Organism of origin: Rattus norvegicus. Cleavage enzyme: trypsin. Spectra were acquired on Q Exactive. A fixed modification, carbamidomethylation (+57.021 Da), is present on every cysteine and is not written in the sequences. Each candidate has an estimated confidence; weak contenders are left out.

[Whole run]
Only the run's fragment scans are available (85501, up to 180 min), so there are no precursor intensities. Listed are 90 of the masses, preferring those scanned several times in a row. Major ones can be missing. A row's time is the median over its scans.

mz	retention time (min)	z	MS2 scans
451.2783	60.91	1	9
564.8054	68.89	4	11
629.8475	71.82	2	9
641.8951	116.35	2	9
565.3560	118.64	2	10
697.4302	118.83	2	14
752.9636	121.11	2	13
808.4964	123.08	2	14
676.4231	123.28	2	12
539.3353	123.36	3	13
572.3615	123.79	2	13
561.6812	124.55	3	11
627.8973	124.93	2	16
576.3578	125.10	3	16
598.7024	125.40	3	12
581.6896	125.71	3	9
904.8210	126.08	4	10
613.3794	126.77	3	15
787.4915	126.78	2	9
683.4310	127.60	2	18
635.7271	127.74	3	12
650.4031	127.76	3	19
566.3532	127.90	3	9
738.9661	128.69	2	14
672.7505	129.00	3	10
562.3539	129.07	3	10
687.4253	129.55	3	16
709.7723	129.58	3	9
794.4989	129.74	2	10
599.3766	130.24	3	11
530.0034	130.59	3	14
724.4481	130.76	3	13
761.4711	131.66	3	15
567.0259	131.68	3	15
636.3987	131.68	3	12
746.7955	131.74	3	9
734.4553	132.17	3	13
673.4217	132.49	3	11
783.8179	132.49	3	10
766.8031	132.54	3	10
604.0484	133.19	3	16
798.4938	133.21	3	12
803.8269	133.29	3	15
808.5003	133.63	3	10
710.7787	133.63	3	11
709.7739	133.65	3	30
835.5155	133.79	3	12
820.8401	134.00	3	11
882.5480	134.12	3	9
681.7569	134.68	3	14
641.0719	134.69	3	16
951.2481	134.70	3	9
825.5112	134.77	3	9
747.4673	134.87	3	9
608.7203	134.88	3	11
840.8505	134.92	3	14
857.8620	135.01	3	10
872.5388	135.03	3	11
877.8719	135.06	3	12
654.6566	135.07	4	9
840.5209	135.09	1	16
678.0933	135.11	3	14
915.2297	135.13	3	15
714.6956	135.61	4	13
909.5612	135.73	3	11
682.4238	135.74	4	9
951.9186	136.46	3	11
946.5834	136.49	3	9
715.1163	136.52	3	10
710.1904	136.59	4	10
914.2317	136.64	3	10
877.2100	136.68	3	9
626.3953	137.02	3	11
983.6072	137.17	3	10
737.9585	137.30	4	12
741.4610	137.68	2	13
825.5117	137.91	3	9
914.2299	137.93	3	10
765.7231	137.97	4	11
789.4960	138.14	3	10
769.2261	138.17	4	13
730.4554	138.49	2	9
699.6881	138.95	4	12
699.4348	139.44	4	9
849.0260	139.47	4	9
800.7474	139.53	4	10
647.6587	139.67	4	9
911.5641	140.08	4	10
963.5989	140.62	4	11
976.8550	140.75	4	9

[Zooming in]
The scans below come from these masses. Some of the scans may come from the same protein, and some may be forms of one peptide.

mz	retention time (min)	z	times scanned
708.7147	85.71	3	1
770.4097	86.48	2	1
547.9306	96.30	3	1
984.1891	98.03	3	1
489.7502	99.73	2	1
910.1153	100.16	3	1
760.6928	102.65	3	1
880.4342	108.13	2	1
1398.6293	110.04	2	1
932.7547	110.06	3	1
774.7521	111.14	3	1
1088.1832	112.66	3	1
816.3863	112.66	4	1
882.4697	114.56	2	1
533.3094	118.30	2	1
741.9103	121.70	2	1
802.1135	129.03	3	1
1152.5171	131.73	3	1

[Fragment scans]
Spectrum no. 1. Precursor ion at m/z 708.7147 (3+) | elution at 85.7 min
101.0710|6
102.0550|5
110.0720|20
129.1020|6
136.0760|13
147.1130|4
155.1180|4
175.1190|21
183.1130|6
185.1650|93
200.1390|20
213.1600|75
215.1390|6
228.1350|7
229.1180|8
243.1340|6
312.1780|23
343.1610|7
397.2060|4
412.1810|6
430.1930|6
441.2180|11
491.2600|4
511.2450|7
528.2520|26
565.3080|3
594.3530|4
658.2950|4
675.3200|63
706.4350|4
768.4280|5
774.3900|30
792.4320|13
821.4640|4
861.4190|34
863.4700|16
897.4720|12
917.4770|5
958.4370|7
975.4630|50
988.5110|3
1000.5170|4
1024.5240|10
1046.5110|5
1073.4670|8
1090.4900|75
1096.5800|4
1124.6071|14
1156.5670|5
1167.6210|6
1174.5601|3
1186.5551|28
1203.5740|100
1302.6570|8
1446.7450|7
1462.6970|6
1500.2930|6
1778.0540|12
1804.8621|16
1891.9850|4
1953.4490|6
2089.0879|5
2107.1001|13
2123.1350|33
Suggested sequence: REVQALAELNHANIVQYR
Match probability: 90%
Marked peaks:
y1 175.1190
y4 565.3080
y6 792.4320
y7 863.4700
y8 1000.5170
b7 768.4280
b8 897.4720
b10 1124.6071
b13 1446.7450
Q immonium 101.0710
E immonium 102.0550
H immonium 110.0720
Y immonium 136.0760
Probably co-isolated: IVLDNSVFSEHR (2+), giving b2 213.1600, y2 312.1780, y3 441.2180, y4 528.2520, y5 675.3200, y6 774.3900, y7 861.4190, y8 975.4630, y9 1090.4900, y10 1203.5740

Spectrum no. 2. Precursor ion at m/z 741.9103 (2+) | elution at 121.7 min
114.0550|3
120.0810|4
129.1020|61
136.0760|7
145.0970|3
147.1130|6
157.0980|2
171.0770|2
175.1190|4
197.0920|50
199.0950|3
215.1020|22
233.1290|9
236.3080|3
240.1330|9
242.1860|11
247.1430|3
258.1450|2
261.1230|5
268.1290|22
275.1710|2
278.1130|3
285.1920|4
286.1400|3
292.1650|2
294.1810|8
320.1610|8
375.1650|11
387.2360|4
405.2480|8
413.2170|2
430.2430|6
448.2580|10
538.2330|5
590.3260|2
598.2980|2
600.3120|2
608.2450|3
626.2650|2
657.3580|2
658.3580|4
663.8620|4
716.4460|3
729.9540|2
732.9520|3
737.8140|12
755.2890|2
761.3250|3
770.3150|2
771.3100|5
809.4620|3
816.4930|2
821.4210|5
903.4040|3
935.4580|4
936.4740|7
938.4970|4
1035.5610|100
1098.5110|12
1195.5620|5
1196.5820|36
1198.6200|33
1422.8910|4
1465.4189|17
Suggested sequence: [+43.0058]-IKYPENFFLLR
Match probability: 80%
Marked peaks:
y1 175.1190
y6 809.4620
y7 938.4970
y8 1035.5610
y9 1198.6200
y10++ 663.8620
b1 157.0980
b2 285.1920
b3 448.2580
b7 935.4580
b3-H2O 430.2430
a1 129.1020
int(YP-CO) 233.1290
int(YP) 261.1230
int(KY) 292.1650
F immonium 120.0810
Y immonium 136.0760

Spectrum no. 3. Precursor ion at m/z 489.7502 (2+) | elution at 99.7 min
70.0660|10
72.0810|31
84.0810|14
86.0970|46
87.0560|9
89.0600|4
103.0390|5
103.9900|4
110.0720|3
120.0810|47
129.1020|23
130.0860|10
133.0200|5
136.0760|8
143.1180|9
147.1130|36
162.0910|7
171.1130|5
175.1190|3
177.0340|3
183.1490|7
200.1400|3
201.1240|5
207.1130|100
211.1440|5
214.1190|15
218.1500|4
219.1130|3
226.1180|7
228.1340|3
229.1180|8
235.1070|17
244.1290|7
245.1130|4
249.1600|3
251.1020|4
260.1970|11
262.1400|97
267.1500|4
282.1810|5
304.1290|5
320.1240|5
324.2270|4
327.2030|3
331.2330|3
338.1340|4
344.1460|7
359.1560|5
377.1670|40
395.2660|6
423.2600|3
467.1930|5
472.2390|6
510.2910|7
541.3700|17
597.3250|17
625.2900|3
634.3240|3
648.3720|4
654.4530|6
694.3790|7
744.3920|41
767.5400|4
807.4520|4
Suggested sequence: SFFSSYLK
Match probability: 99%
Marked peaks:
y1 147.1130
y2 260.1970
y3 423.2600
y4 510.2910
y5 597.3250
y6 744.3920
b2 235.1070
y1-H2O 129.1020
y1-NH3 130.0860
a2 207.1130
int(SY) 251.1020
int(SSY-H2O) 320.1240
int(SSY) 338.1340
K-NH3 immonium 84.0810
L/I immonium 86.0970
F immonium 120.0810
Y immonium 136.0760

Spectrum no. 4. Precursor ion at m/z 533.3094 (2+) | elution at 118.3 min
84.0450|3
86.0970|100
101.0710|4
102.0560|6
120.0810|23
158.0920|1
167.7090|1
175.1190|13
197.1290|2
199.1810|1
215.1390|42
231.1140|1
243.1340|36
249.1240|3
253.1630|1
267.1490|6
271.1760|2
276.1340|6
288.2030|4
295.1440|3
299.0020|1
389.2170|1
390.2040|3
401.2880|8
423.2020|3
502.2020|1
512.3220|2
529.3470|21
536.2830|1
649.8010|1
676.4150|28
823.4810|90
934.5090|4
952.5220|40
Suggested sequence: IEFFQLLR
Match probability: 99%
Marked peaks:
y1 175.1190
y2 288.2030
y3 401.2880
y4 529.3470
y5 676.4150
y6 823.4810
y7 952.5220
b2 243.1340
b3 390.2040
y1-NH3 158.0920
y2-NH3 271.1760
y4-NH3 512.3220
y7-H2O 934.5090
a2 215.1390
int(FF-CO) 267.1490
int(FQ) 276.1340
int(FF) 295.1440
int(FQL) 389.2170
int(FFQ) 423.2020
int(FFQL) 536.2830
E-H2O immonium 84.0450
L/I immonium 86.0970
Q immonium 101.0710
E immonium 102.0560
F immonium 120.0810

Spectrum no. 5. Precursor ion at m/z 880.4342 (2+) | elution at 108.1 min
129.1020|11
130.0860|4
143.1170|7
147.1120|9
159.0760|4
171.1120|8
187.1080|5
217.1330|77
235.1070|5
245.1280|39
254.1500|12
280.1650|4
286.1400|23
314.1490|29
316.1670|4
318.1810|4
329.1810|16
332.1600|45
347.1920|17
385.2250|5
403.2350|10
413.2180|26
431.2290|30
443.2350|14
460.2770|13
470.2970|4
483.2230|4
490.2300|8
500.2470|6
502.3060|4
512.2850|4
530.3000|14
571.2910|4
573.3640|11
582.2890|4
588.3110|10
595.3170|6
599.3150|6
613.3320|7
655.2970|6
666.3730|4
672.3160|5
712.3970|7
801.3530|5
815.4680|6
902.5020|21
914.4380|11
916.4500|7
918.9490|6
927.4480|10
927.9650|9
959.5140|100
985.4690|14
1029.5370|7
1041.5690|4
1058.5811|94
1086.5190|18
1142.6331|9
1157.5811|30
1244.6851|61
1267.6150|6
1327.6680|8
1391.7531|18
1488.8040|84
Suggested sequence: IGDFGLATALENDGNPR
Match probability: 99%
Marked peaks:
y4 443.2350
y6 672.3160
y7 801.3530
y8 914.4380
y9 985.4690
y10 1086.5190
y13 1327.6680
b2 171.1120
b3 286.1400
b5 490.2300
b10 959.5140
a2 143.1170
int(FGL) 318.1810

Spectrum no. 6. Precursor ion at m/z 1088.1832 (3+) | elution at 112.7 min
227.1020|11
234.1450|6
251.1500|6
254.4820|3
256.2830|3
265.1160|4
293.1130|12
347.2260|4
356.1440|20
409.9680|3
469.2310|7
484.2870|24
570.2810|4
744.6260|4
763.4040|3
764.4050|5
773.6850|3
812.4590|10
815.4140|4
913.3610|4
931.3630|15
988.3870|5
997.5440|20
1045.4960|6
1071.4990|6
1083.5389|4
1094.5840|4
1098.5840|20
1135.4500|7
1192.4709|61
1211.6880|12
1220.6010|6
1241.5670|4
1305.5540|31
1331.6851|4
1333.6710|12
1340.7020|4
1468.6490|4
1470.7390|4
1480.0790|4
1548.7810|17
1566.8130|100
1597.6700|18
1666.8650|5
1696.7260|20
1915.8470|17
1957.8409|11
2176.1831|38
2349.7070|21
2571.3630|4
Suggested sequence: MGEDM[+15.9949]HTIGFGIYEVPEELTGQTNIHLSK
Match probability: 65%
Close rivals: M[+15.9949]GEDMHTIGFGIYEVPEELTGQTNIHLSK [35%]
Positional isomers that this scan does not fully resolve.
Marked peaks, assuming the first:
y2 234.1450
y3 347.2260
y4 484.2870
y7 812.4590
y9 997.5440
y10 1098.5840
y11 1211.6880
y12 1340.7020
y14 1566.8130
b8 931.3630
b9 988.3870
b10 1135.4500
b11 1192.4709
b12 1305.5540
b14 1597.6700
b15 1696.7260
y14-H2O 1548.7810
y24-NH3++ 1333.6710
b8-H2O 913.3610
b12-CH4SO 1241.5670
int(PE) 227.1020
int(IH) 251.1500
int(YE-CO) 265.1160
int(YE) 293.1130
int(PEE) 356.1440
int(PEEL) 469.2310

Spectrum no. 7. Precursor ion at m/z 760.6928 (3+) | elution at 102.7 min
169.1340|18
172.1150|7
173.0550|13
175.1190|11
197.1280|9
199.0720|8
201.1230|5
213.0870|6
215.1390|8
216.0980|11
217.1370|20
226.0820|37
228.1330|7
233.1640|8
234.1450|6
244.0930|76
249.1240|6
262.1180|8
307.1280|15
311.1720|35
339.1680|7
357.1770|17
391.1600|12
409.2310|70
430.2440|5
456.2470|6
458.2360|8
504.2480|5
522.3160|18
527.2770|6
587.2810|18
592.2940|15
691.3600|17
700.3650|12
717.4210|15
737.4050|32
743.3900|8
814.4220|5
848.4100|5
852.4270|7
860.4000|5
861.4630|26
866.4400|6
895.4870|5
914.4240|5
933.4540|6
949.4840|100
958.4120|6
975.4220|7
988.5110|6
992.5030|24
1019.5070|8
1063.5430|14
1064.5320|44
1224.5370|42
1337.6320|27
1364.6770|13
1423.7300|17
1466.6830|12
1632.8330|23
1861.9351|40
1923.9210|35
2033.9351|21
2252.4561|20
Suggested sequence: ENLPVNFELCDPDSQLPHR
Match probability: 99%
Marked peaks:
y1 175.1190
y3 409.2310
y4 522.3160
y6 737.4050
y7 852.4270
y8 949.4840
y10 1224.5370
y11 1337.6320
y12 1466.6830
y16 1923.9210
b2 244.0930
b3 357.1770
b7 814.4220
b2-H2O 226.0820
b3-H2O 339.1680
a2 216.0980
int(PV-CO) 169.1340
int(PV) 197.1280
int(DP) 213.0870
int(NL) 228.1330
int(NF) 262.1180
int(PVN) 311.1720
int(NFE) 391.1600
int(NFEL) 504.2480
int(PVNFE) 587.2810
int(PVNFEL) 700.3650
Probably co-isolated: ADIGVAMGIVGSDVSK (2+), giving y2 234.1450, b5 456.2470, y6 592.2940, y7 691.3600, y9 861.4630, y10 992.5030, y11 1063.5430

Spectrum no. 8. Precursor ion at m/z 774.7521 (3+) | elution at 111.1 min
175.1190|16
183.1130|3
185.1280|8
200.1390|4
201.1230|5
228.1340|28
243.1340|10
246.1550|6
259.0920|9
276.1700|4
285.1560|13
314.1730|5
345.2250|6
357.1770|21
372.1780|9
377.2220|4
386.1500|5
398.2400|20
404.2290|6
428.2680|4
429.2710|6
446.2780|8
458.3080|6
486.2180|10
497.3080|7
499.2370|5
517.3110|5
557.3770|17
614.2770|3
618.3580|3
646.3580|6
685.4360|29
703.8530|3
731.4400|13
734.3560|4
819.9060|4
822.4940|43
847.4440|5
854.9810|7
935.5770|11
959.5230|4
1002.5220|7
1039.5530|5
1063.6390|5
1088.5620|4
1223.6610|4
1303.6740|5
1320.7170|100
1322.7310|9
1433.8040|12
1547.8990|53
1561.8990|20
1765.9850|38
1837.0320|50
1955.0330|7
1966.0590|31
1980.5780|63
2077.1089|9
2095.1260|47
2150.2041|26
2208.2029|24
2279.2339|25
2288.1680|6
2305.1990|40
Suggested sequence: [+43.0058]-ALEEAGFKLPCQLHQVIVAR
Match probability: 85%
Marked peaks:
y1 175.1190
y2 246.1550
y3 345.2250
y4 458.3080
y5 557.3770
y6 685.4360
y7 822.4940
y8 935.5770
y9 1063.6390
y10 1223.6610
y11 1320.7170
y12 1433.8040
y13 1561.8990
y14++ 854.9810
y15 1765.9850
y16 1837.0320
y17 1966.0590
y18 2095.1260
y19 2208.2029
b2 228.1340
b3 357.1770
b4 486.2180
b6 614.2770
b9 1002.5220
b18 2077.1089
y18-NH3++ 1039.5530
a2 200.1390
int(LE) 243.1340
int(EE) 259.0920
int(FK) 276.1700
int(LEE) 372.1780
int(PCQ) 386.1500
int(AGFK) 404.2290
int(GFKL) 446.2780
int(LPCQ) 499.2370

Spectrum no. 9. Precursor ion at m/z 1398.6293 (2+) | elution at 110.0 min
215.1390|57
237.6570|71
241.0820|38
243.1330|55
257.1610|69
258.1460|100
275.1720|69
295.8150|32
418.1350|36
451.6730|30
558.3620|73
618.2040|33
Suggested sequence: LEEEDEDDEDGERGCTFLVGLIQK
Match probability: 60%
Marked peaks:
y2 275.1720
y5 558.3620
b2 243.1330
y2-H2O 257.1610
y2-NH3 258.1460
a2 215.1390

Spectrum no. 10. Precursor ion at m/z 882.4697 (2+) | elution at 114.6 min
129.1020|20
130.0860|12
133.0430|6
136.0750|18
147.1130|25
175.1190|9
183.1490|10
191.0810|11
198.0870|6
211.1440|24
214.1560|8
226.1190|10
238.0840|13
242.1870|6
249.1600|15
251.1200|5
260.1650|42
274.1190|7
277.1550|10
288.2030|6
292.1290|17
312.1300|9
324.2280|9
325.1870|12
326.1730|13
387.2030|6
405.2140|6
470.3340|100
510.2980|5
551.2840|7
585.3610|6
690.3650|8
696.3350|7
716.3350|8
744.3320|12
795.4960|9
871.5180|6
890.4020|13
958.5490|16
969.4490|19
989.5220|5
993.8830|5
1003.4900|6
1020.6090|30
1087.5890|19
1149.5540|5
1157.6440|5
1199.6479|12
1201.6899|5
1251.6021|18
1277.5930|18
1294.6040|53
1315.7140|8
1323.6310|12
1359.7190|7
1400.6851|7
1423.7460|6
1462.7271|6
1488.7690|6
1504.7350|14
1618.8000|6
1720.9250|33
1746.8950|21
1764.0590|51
Suggested sequence: LYTADLESGLHYLLR
Match probability: 90%
Marked peaks:
y1 175.1190
y2 288.2030
y7 871.5180
y8 958.5490
y9 1087.5890
y11 1315.7140
b2 277.1550
a2 249.1600
Y immonium 136.0750

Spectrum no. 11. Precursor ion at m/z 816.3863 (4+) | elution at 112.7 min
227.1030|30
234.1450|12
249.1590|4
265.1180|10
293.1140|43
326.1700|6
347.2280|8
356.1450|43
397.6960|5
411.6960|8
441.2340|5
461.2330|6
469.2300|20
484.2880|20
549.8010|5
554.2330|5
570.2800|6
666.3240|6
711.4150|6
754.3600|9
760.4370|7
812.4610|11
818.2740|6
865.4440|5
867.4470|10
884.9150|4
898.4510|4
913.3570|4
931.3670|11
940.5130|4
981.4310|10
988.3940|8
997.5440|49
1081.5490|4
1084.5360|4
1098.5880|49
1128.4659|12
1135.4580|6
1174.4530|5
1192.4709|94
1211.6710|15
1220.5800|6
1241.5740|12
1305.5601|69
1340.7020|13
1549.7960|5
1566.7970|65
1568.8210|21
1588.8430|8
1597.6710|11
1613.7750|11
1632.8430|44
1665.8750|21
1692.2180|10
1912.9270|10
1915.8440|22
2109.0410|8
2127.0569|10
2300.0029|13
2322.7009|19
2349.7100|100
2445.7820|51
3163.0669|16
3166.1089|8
Suggested sequence: MGEDM[+15.9949]HTIGFGIYEVPEELTGQTNIHLSK
Match probability: 70%
Close rivals: M[+15.9949]GEDMHTIGFGIYEVPEELTGQTNIHLSK [30%]
Positional isomers that this scan does not fully resolve.
Marked peaks, assuming the first:
y2 234.1450
y3 347.2280
y4 484.2880
y6 711.4150
y7 812.4610
y8 940.5130
y9 997.5440
y10 1098.5880
y10++ 549.8010
y11 1211.6710
y12 1340.7020
y14 1566.7970
y15 1665.8750
b7 818.2740
b8 931.3670
b9 988.3940
b10 1135.4580
b11 1192.4709
b12 1305.5601
b14 1597.6710
y10-NH3 1081.5490
y14-NH3 1549.7960
b8-H2O 913.3570
b11-H2O 1174.4530
int(PE) 227.1030
int(YE-CO) 265.1180
int(YE) 293.1140
int(EVP) 326.1700
int(PEE) 356.1450
int(PEEL) 469.2300
int(PEELT) 570.2800

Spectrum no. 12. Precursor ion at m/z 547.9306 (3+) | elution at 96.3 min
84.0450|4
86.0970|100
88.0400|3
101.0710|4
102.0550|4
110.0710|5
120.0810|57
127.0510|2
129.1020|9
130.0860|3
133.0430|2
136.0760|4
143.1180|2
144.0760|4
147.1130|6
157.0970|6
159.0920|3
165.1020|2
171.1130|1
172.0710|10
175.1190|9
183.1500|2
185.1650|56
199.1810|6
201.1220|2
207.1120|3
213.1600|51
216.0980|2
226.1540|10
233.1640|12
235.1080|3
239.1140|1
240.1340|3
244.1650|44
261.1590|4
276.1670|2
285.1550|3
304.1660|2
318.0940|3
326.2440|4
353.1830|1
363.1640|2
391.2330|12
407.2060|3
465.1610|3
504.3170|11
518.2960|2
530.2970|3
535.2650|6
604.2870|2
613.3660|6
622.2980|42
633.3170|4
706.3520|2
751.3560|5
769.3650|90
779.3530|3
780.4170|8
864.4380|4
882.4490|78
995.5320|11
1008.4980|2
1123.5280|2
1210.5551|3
Suggested sequence: NGIFSDDIFDNKEK
Match probability: 99%
Marked peaks:
y1 147.1130
y4 518.2960
y5 633.3170
y8 1008.4980
y9 1123.5280
y10 1210.5551
b2 172.0710
b3 285.1550
y1-H2O 129.1020
y1-NH3 130.0860
a2 144.0760
int(SDD) 318.0940
int(FSDD) 465.1610
E-H2O immonium 84.0450
L/I immonium 86.0970
D immonium 88.0400
E immonium 102.0550
F immonium 120.0810
Probably co-isolated: VLIFSQMTR (2+), giving y1 175.1190, b2 213.1600, y2 276.1670, b3 326.2440, y3 407.2060, y4 535.2650, y5 622.2980, y6 769.3650, y7 882.4490, y8 995.5320

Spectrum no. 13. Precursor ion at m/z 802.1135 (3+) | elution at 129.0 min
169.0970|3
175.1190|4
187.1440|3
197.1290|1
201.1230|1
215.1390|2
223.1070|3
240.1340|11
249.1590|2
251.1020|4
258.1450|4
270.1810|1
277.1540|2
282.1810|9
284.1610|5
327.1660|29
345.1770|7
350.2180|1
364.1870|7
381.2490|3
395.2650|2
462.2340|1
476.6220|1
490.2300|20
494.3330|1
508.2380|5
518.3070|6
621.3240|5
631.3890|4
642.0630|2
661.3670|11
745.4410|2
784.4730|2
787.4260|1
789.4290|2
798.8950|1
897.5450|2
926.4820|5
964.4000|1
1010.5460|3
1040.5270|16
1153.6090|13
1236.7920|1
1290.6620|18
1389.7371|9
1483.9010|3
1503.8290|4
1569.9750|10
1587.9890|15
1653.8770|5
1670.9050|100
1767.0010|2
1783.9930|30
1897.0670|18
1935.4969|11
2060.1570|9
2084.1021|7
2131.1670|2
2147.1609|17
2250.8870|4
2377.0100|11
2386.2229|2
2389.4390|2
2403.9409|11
Suggested sequence: none found

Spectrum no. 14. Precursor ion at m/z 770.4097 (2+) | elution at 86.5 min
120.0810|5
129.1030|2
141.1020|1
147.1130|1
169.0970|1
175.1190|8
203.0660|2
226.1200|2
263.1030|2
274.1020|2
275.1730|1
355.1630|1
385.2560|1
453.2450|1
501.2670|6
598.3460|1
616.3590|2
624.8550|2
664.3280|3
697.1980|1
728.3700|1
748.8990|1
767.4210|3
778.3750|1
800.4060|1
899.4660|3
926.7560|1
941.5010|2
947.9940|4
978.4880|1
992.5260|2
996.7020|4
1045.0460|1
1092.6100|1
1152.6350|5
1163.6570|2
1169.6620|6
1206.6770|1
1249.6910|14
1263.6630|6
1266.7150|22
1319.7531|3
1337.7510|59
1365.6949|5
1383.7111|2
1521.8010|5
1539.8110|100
Suggested sequence: SDAPPLTLEGIRDR
Match probability: 90%
Marked peaks:
y1 175.1190
y10 1169.6620
y11 1266.7150
y12 1337.7510
b2 203.0660
b3 274.1020
b13 1365.6949
y5-H2O 598.3460
y6-NH3 728.3700
y10-NH3 1152.6350
y11-NH3 1249.6910
y11-H2O++ 624.8550
y12-H2O 1319.7531
b7-H2O 664.3280
parent 1539.8110
int(AP-CO) 141.1020
int(AP) 169.0970

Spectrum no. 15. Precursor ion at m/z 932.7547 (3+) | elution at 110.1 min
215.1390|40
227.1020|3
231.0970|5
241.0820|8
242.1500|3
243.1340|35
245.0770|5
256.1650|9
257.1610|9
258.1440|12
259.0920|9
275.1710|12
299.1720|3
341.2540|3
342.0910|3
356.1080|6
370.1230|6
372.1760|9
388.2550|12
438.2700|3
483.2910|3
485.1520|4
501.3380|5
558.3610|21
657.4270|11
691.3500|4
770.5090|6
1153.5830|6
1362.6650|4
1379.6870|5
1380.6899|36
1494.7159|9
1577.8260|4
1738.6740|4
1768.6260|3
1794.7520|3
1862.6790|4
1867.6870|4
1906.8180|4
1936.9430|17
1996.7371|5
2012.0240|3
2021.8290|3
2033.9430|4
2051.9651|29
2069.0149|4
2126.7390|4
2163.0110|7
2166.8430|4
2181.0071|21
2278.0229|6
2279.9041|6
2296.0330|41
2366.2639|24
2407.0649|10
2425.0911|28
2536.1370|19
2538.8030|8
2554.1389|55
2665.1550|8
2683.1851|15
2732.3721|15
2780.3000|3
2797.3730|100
Suggested sequence: LEEEDEDDEDGERGCTFLVGLIQK
Match probability: 99%
Marked peaks:
y2 275.1710
y3 388.2550
y4 501.3380
y5 558.3610
y6 657.4270
y7 770.5090
y17 1936.9430
y18 2051.9651
y19 2181.0071
y20 2296.0330
y21 2425.0911
y22 2554.1389
y23 2683.1851
b2 243.1340
b3 372.1760
y2-H2O 257.1610
y2-NH3 258.1440
y18-H2O 2033.9430
y19-H2O 2163.0110
y20-H2O 2278.0229
y21-H2O 2407.0649
y23-H2O 2665.1550
a2 215.1390
int(EE-CO) 231.0970
int(EE-H2O) 241.0820
int(IQ) 242.1500
int(ED) 245.0770
int(EE) 259.0920

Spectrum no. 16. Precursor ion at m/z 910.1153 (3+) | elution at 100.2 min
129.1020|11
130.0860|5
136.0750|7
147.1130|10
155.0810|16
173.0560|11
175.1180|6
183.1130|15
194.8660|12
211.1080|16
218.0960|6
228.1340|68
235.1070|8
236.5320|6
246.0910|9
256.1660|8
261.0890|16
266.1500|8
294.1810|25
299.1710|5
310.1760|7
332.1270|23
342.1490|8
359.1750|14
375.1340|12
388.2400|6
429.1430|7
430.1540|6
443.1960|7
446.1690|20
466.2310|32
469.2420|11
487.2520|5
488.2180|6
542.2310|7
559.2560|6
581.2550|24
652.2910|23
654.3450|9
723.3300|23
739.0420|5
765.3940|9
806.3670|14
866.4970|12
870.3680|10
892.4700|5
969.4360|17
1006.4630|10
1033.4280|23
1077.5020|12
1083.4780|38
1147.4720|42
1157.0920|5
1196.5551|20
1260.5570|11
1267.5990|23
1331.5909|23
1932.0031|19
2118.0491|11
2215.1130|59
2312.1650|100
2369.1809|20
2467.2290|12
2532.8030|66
Suggested sequence: DFPGPPGEGSVPGPGVVSYTTVQDGRR
Match probability: 90%
Marked peaks:
y1 175.1180
y3 388.2400
y19 1932.0031
y21 2118.0491
y22 2215.1130
y23 2312.1650
y24 2369.1809
b3-H2O 342.1490
a2 235.1070
int(GVV) 256.1660
Y immonium 136.0750
Probably co-isolated: LNMEAINYM[+15.9949]AADGDFK (2+), giving y1 147.1130, b2 228.1340, y2 294.1810, b3 359.1750, y4 466.2310, b4 488.2180, b5 559.2560, y5 581.2550, y6 652.2910, y7 723.3300, y8 870.3680, y9 1033.4280, y10 1147.4720, y11 1260.5570, y12 1331.5909

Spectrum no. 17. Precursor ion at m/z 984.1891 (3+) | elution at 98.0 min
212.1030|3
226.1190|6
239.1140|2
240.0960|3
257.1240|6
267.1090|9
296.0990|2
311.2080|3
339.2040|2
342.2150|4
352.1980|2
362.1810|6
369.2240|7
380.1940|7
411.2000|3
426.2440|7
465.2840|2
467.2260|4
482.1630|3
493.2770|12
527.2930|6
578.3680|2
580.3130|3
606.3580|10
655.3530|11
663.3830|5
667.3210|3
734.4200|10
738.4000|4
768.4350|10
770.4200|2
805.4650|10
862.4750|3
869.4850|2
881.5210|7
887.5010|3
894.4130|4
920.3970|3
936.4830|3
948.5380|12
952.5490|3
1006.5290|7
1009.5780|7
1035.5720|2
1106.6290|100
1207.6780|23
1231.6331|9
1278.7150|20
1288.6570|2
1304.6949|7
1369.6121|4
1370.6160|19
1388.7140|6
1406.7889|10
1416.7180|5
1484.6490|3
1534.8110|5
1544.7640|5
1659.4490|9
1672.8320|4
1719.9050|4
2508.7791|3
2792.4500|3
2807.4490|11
Suggested sequence: HELLLGAAGSGPGAGQQQATPGALLQTGPPR
Match probability: 99%
Marked peaks:
y3 369.2240
y4 426.2440
y5 527.2930
y6 655.3530
y7 768.4350
y8 881.5210
y9 952.5490
y10 1009.5780
y11 1106.6290
y12 1207.6780
y13 1278.7150
y14 1406.7889
y15 1534.8110
y17 1719.9050
b2 267.1090
b3 380.1940
b4 493.2770
b5 606.3580
b6 663.3830
b7 734.4200
b8 805.4650
b9 862.4750
b11 1006.5290
b14 1231.6331
b15 1288.6570
b16 1416.7180
b17 1544.7640
b18 1672.8320
b30++ 1388.7140
b3-H2O 362.1810
a2 239.1140
a3 352.1980
a4 465.2840
a5 578.3680
int(GPG) 212.1030
int(PGA) 226.1190
int(QQ) 257.1240
int(PGAL) 339.2040
int(PGAGQ) 411.2000

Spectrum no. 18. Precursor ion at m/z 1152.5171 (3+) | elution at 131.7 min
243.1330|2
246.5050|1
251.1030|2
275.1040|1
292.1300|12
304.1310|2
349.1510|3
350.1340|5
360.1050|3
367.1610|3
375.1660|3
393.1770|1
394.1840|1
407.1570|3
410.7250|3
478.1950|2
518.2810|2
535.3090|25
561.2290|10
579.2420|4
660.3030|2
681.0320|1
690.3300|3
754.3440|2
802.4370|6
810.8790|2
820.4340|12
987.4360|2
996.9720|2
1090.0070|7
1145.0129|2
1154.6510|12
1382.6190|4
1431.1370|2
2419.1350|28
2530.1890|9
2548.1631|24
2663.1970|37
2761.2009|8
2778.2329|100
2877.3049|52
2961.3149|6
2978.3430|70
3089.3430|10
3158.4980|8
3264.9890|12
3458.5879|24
Suggested sequence: ADYQTVDDEIEANIEEIEANEEDIGDGFRR
Match probability: 90%
Marked peaks:
y4 535.3090
y7 820.4340
y7++ 410.7250
y13++ 754.3440
y14++ 810.8790
y21 2419.1350
y22 2548.1631
y23 2663.1970
y24 2778.2329
y25 2877.3049
y26 2978.3430
b3 350.1340
b4 478.1950
b5 579.2420
y4-NH3 518.2810
y6-NH3 690.3300
y7-H2O 802.4370
y20-NH3++ 1145.0129
y22-H2O 2530.1890
y24-NH3 2761.2009
y26-NH3 2961.3149
y27-NH3 3089.3430
b5-H2O 561.2290
b6-H2O 660.3030
int(EI) 243.1330
int(YQ) 292.1300
int(DDE) 360.1050
int(YQT-H2O) 375.1660
int(YQT) 393.1770
int(DYQ) 407.1570

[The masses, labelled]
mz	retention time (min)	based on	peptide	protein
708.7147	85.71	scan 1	REVQALAELNHANIVQYR	Eif2ak2
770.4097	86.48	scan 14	SDAPPLTLEGIRDR	Ndufab1
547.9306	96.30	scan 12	NGIFSDDIFDNKEK	Eif2ak2
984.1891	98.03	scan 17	HELLLGAAGSGPGAGQQQATPGALLQTGPPR	Snrnp40
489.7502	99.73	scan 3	SFFSSYLK	Qsox2
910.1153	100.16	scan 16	DFPGPPGEGSVPGPGVVSYTTVQDGRR	Epb41l2
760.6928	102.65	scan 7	ENLPVNFELCDPDSQLPHR	Eif2ak2
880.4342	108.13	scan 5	IGDFGLATALENDGNPR	Eif2ak2
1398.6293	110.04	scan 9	LEEEDEDDEDGERGCTFLVGLIQK (uncertain)	Capn2, if the peptide is right
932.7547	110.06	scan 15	LEEEDEDDEDGERGCTFLVGLIQK	Capn2
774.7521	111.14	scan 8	[+43.0058]-ALEEAGFKLPCQLHQVIVAR	Capn2
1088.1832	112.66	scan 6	MGEDM[+15.9949]HTIGFGIYEVPEELTGQTNIHLSK (site uncertain)	Capn2
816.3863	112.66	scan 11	MGEDM[+15.9949]HTIGFGIYEVPEELTGQTNIHLSK (site uncertain)	Capn2
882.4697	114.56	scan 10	LYTADLESGLHYLLR	Qsox2
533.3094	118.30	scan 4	IEFFQLLR	Eif2ak2
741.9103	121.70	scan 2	[+43.0058]-IKYPENFFLLR (uncertain)	Ppp1ca (or a close relative), if the peptide is right
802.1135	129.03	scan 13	unknown	-
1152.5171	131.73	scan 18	ADYQTVDDEIEANIEEIEANEEDIGDGFRR	Capn2

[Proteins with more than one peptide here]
- Scans 1, 4, 5, 7 and 12: 5 peptides of Interferon-induced, double-stranded RNA-activated protein kinase (Eif2ak2, Q63184). These scans cover residues 107-125, 276-293, 389-405 and 453-474 of its 513 residues.
- Scans 3 and 10: 2 peptides of Sulfhydryl oxidase (Qsox2, D3ZP13). These scans cover residues 324-331 and 366-380 of its 742 residues.
- Scans 6, 8, 11, 15 and 18: 4 peptides of Calpain-2 catalytic subunit (Capn2, Q07009). These scans cover residues 391-414, 422-450, 507-536 and 630-649 of its 700 residues. Scan 9 may belong here too.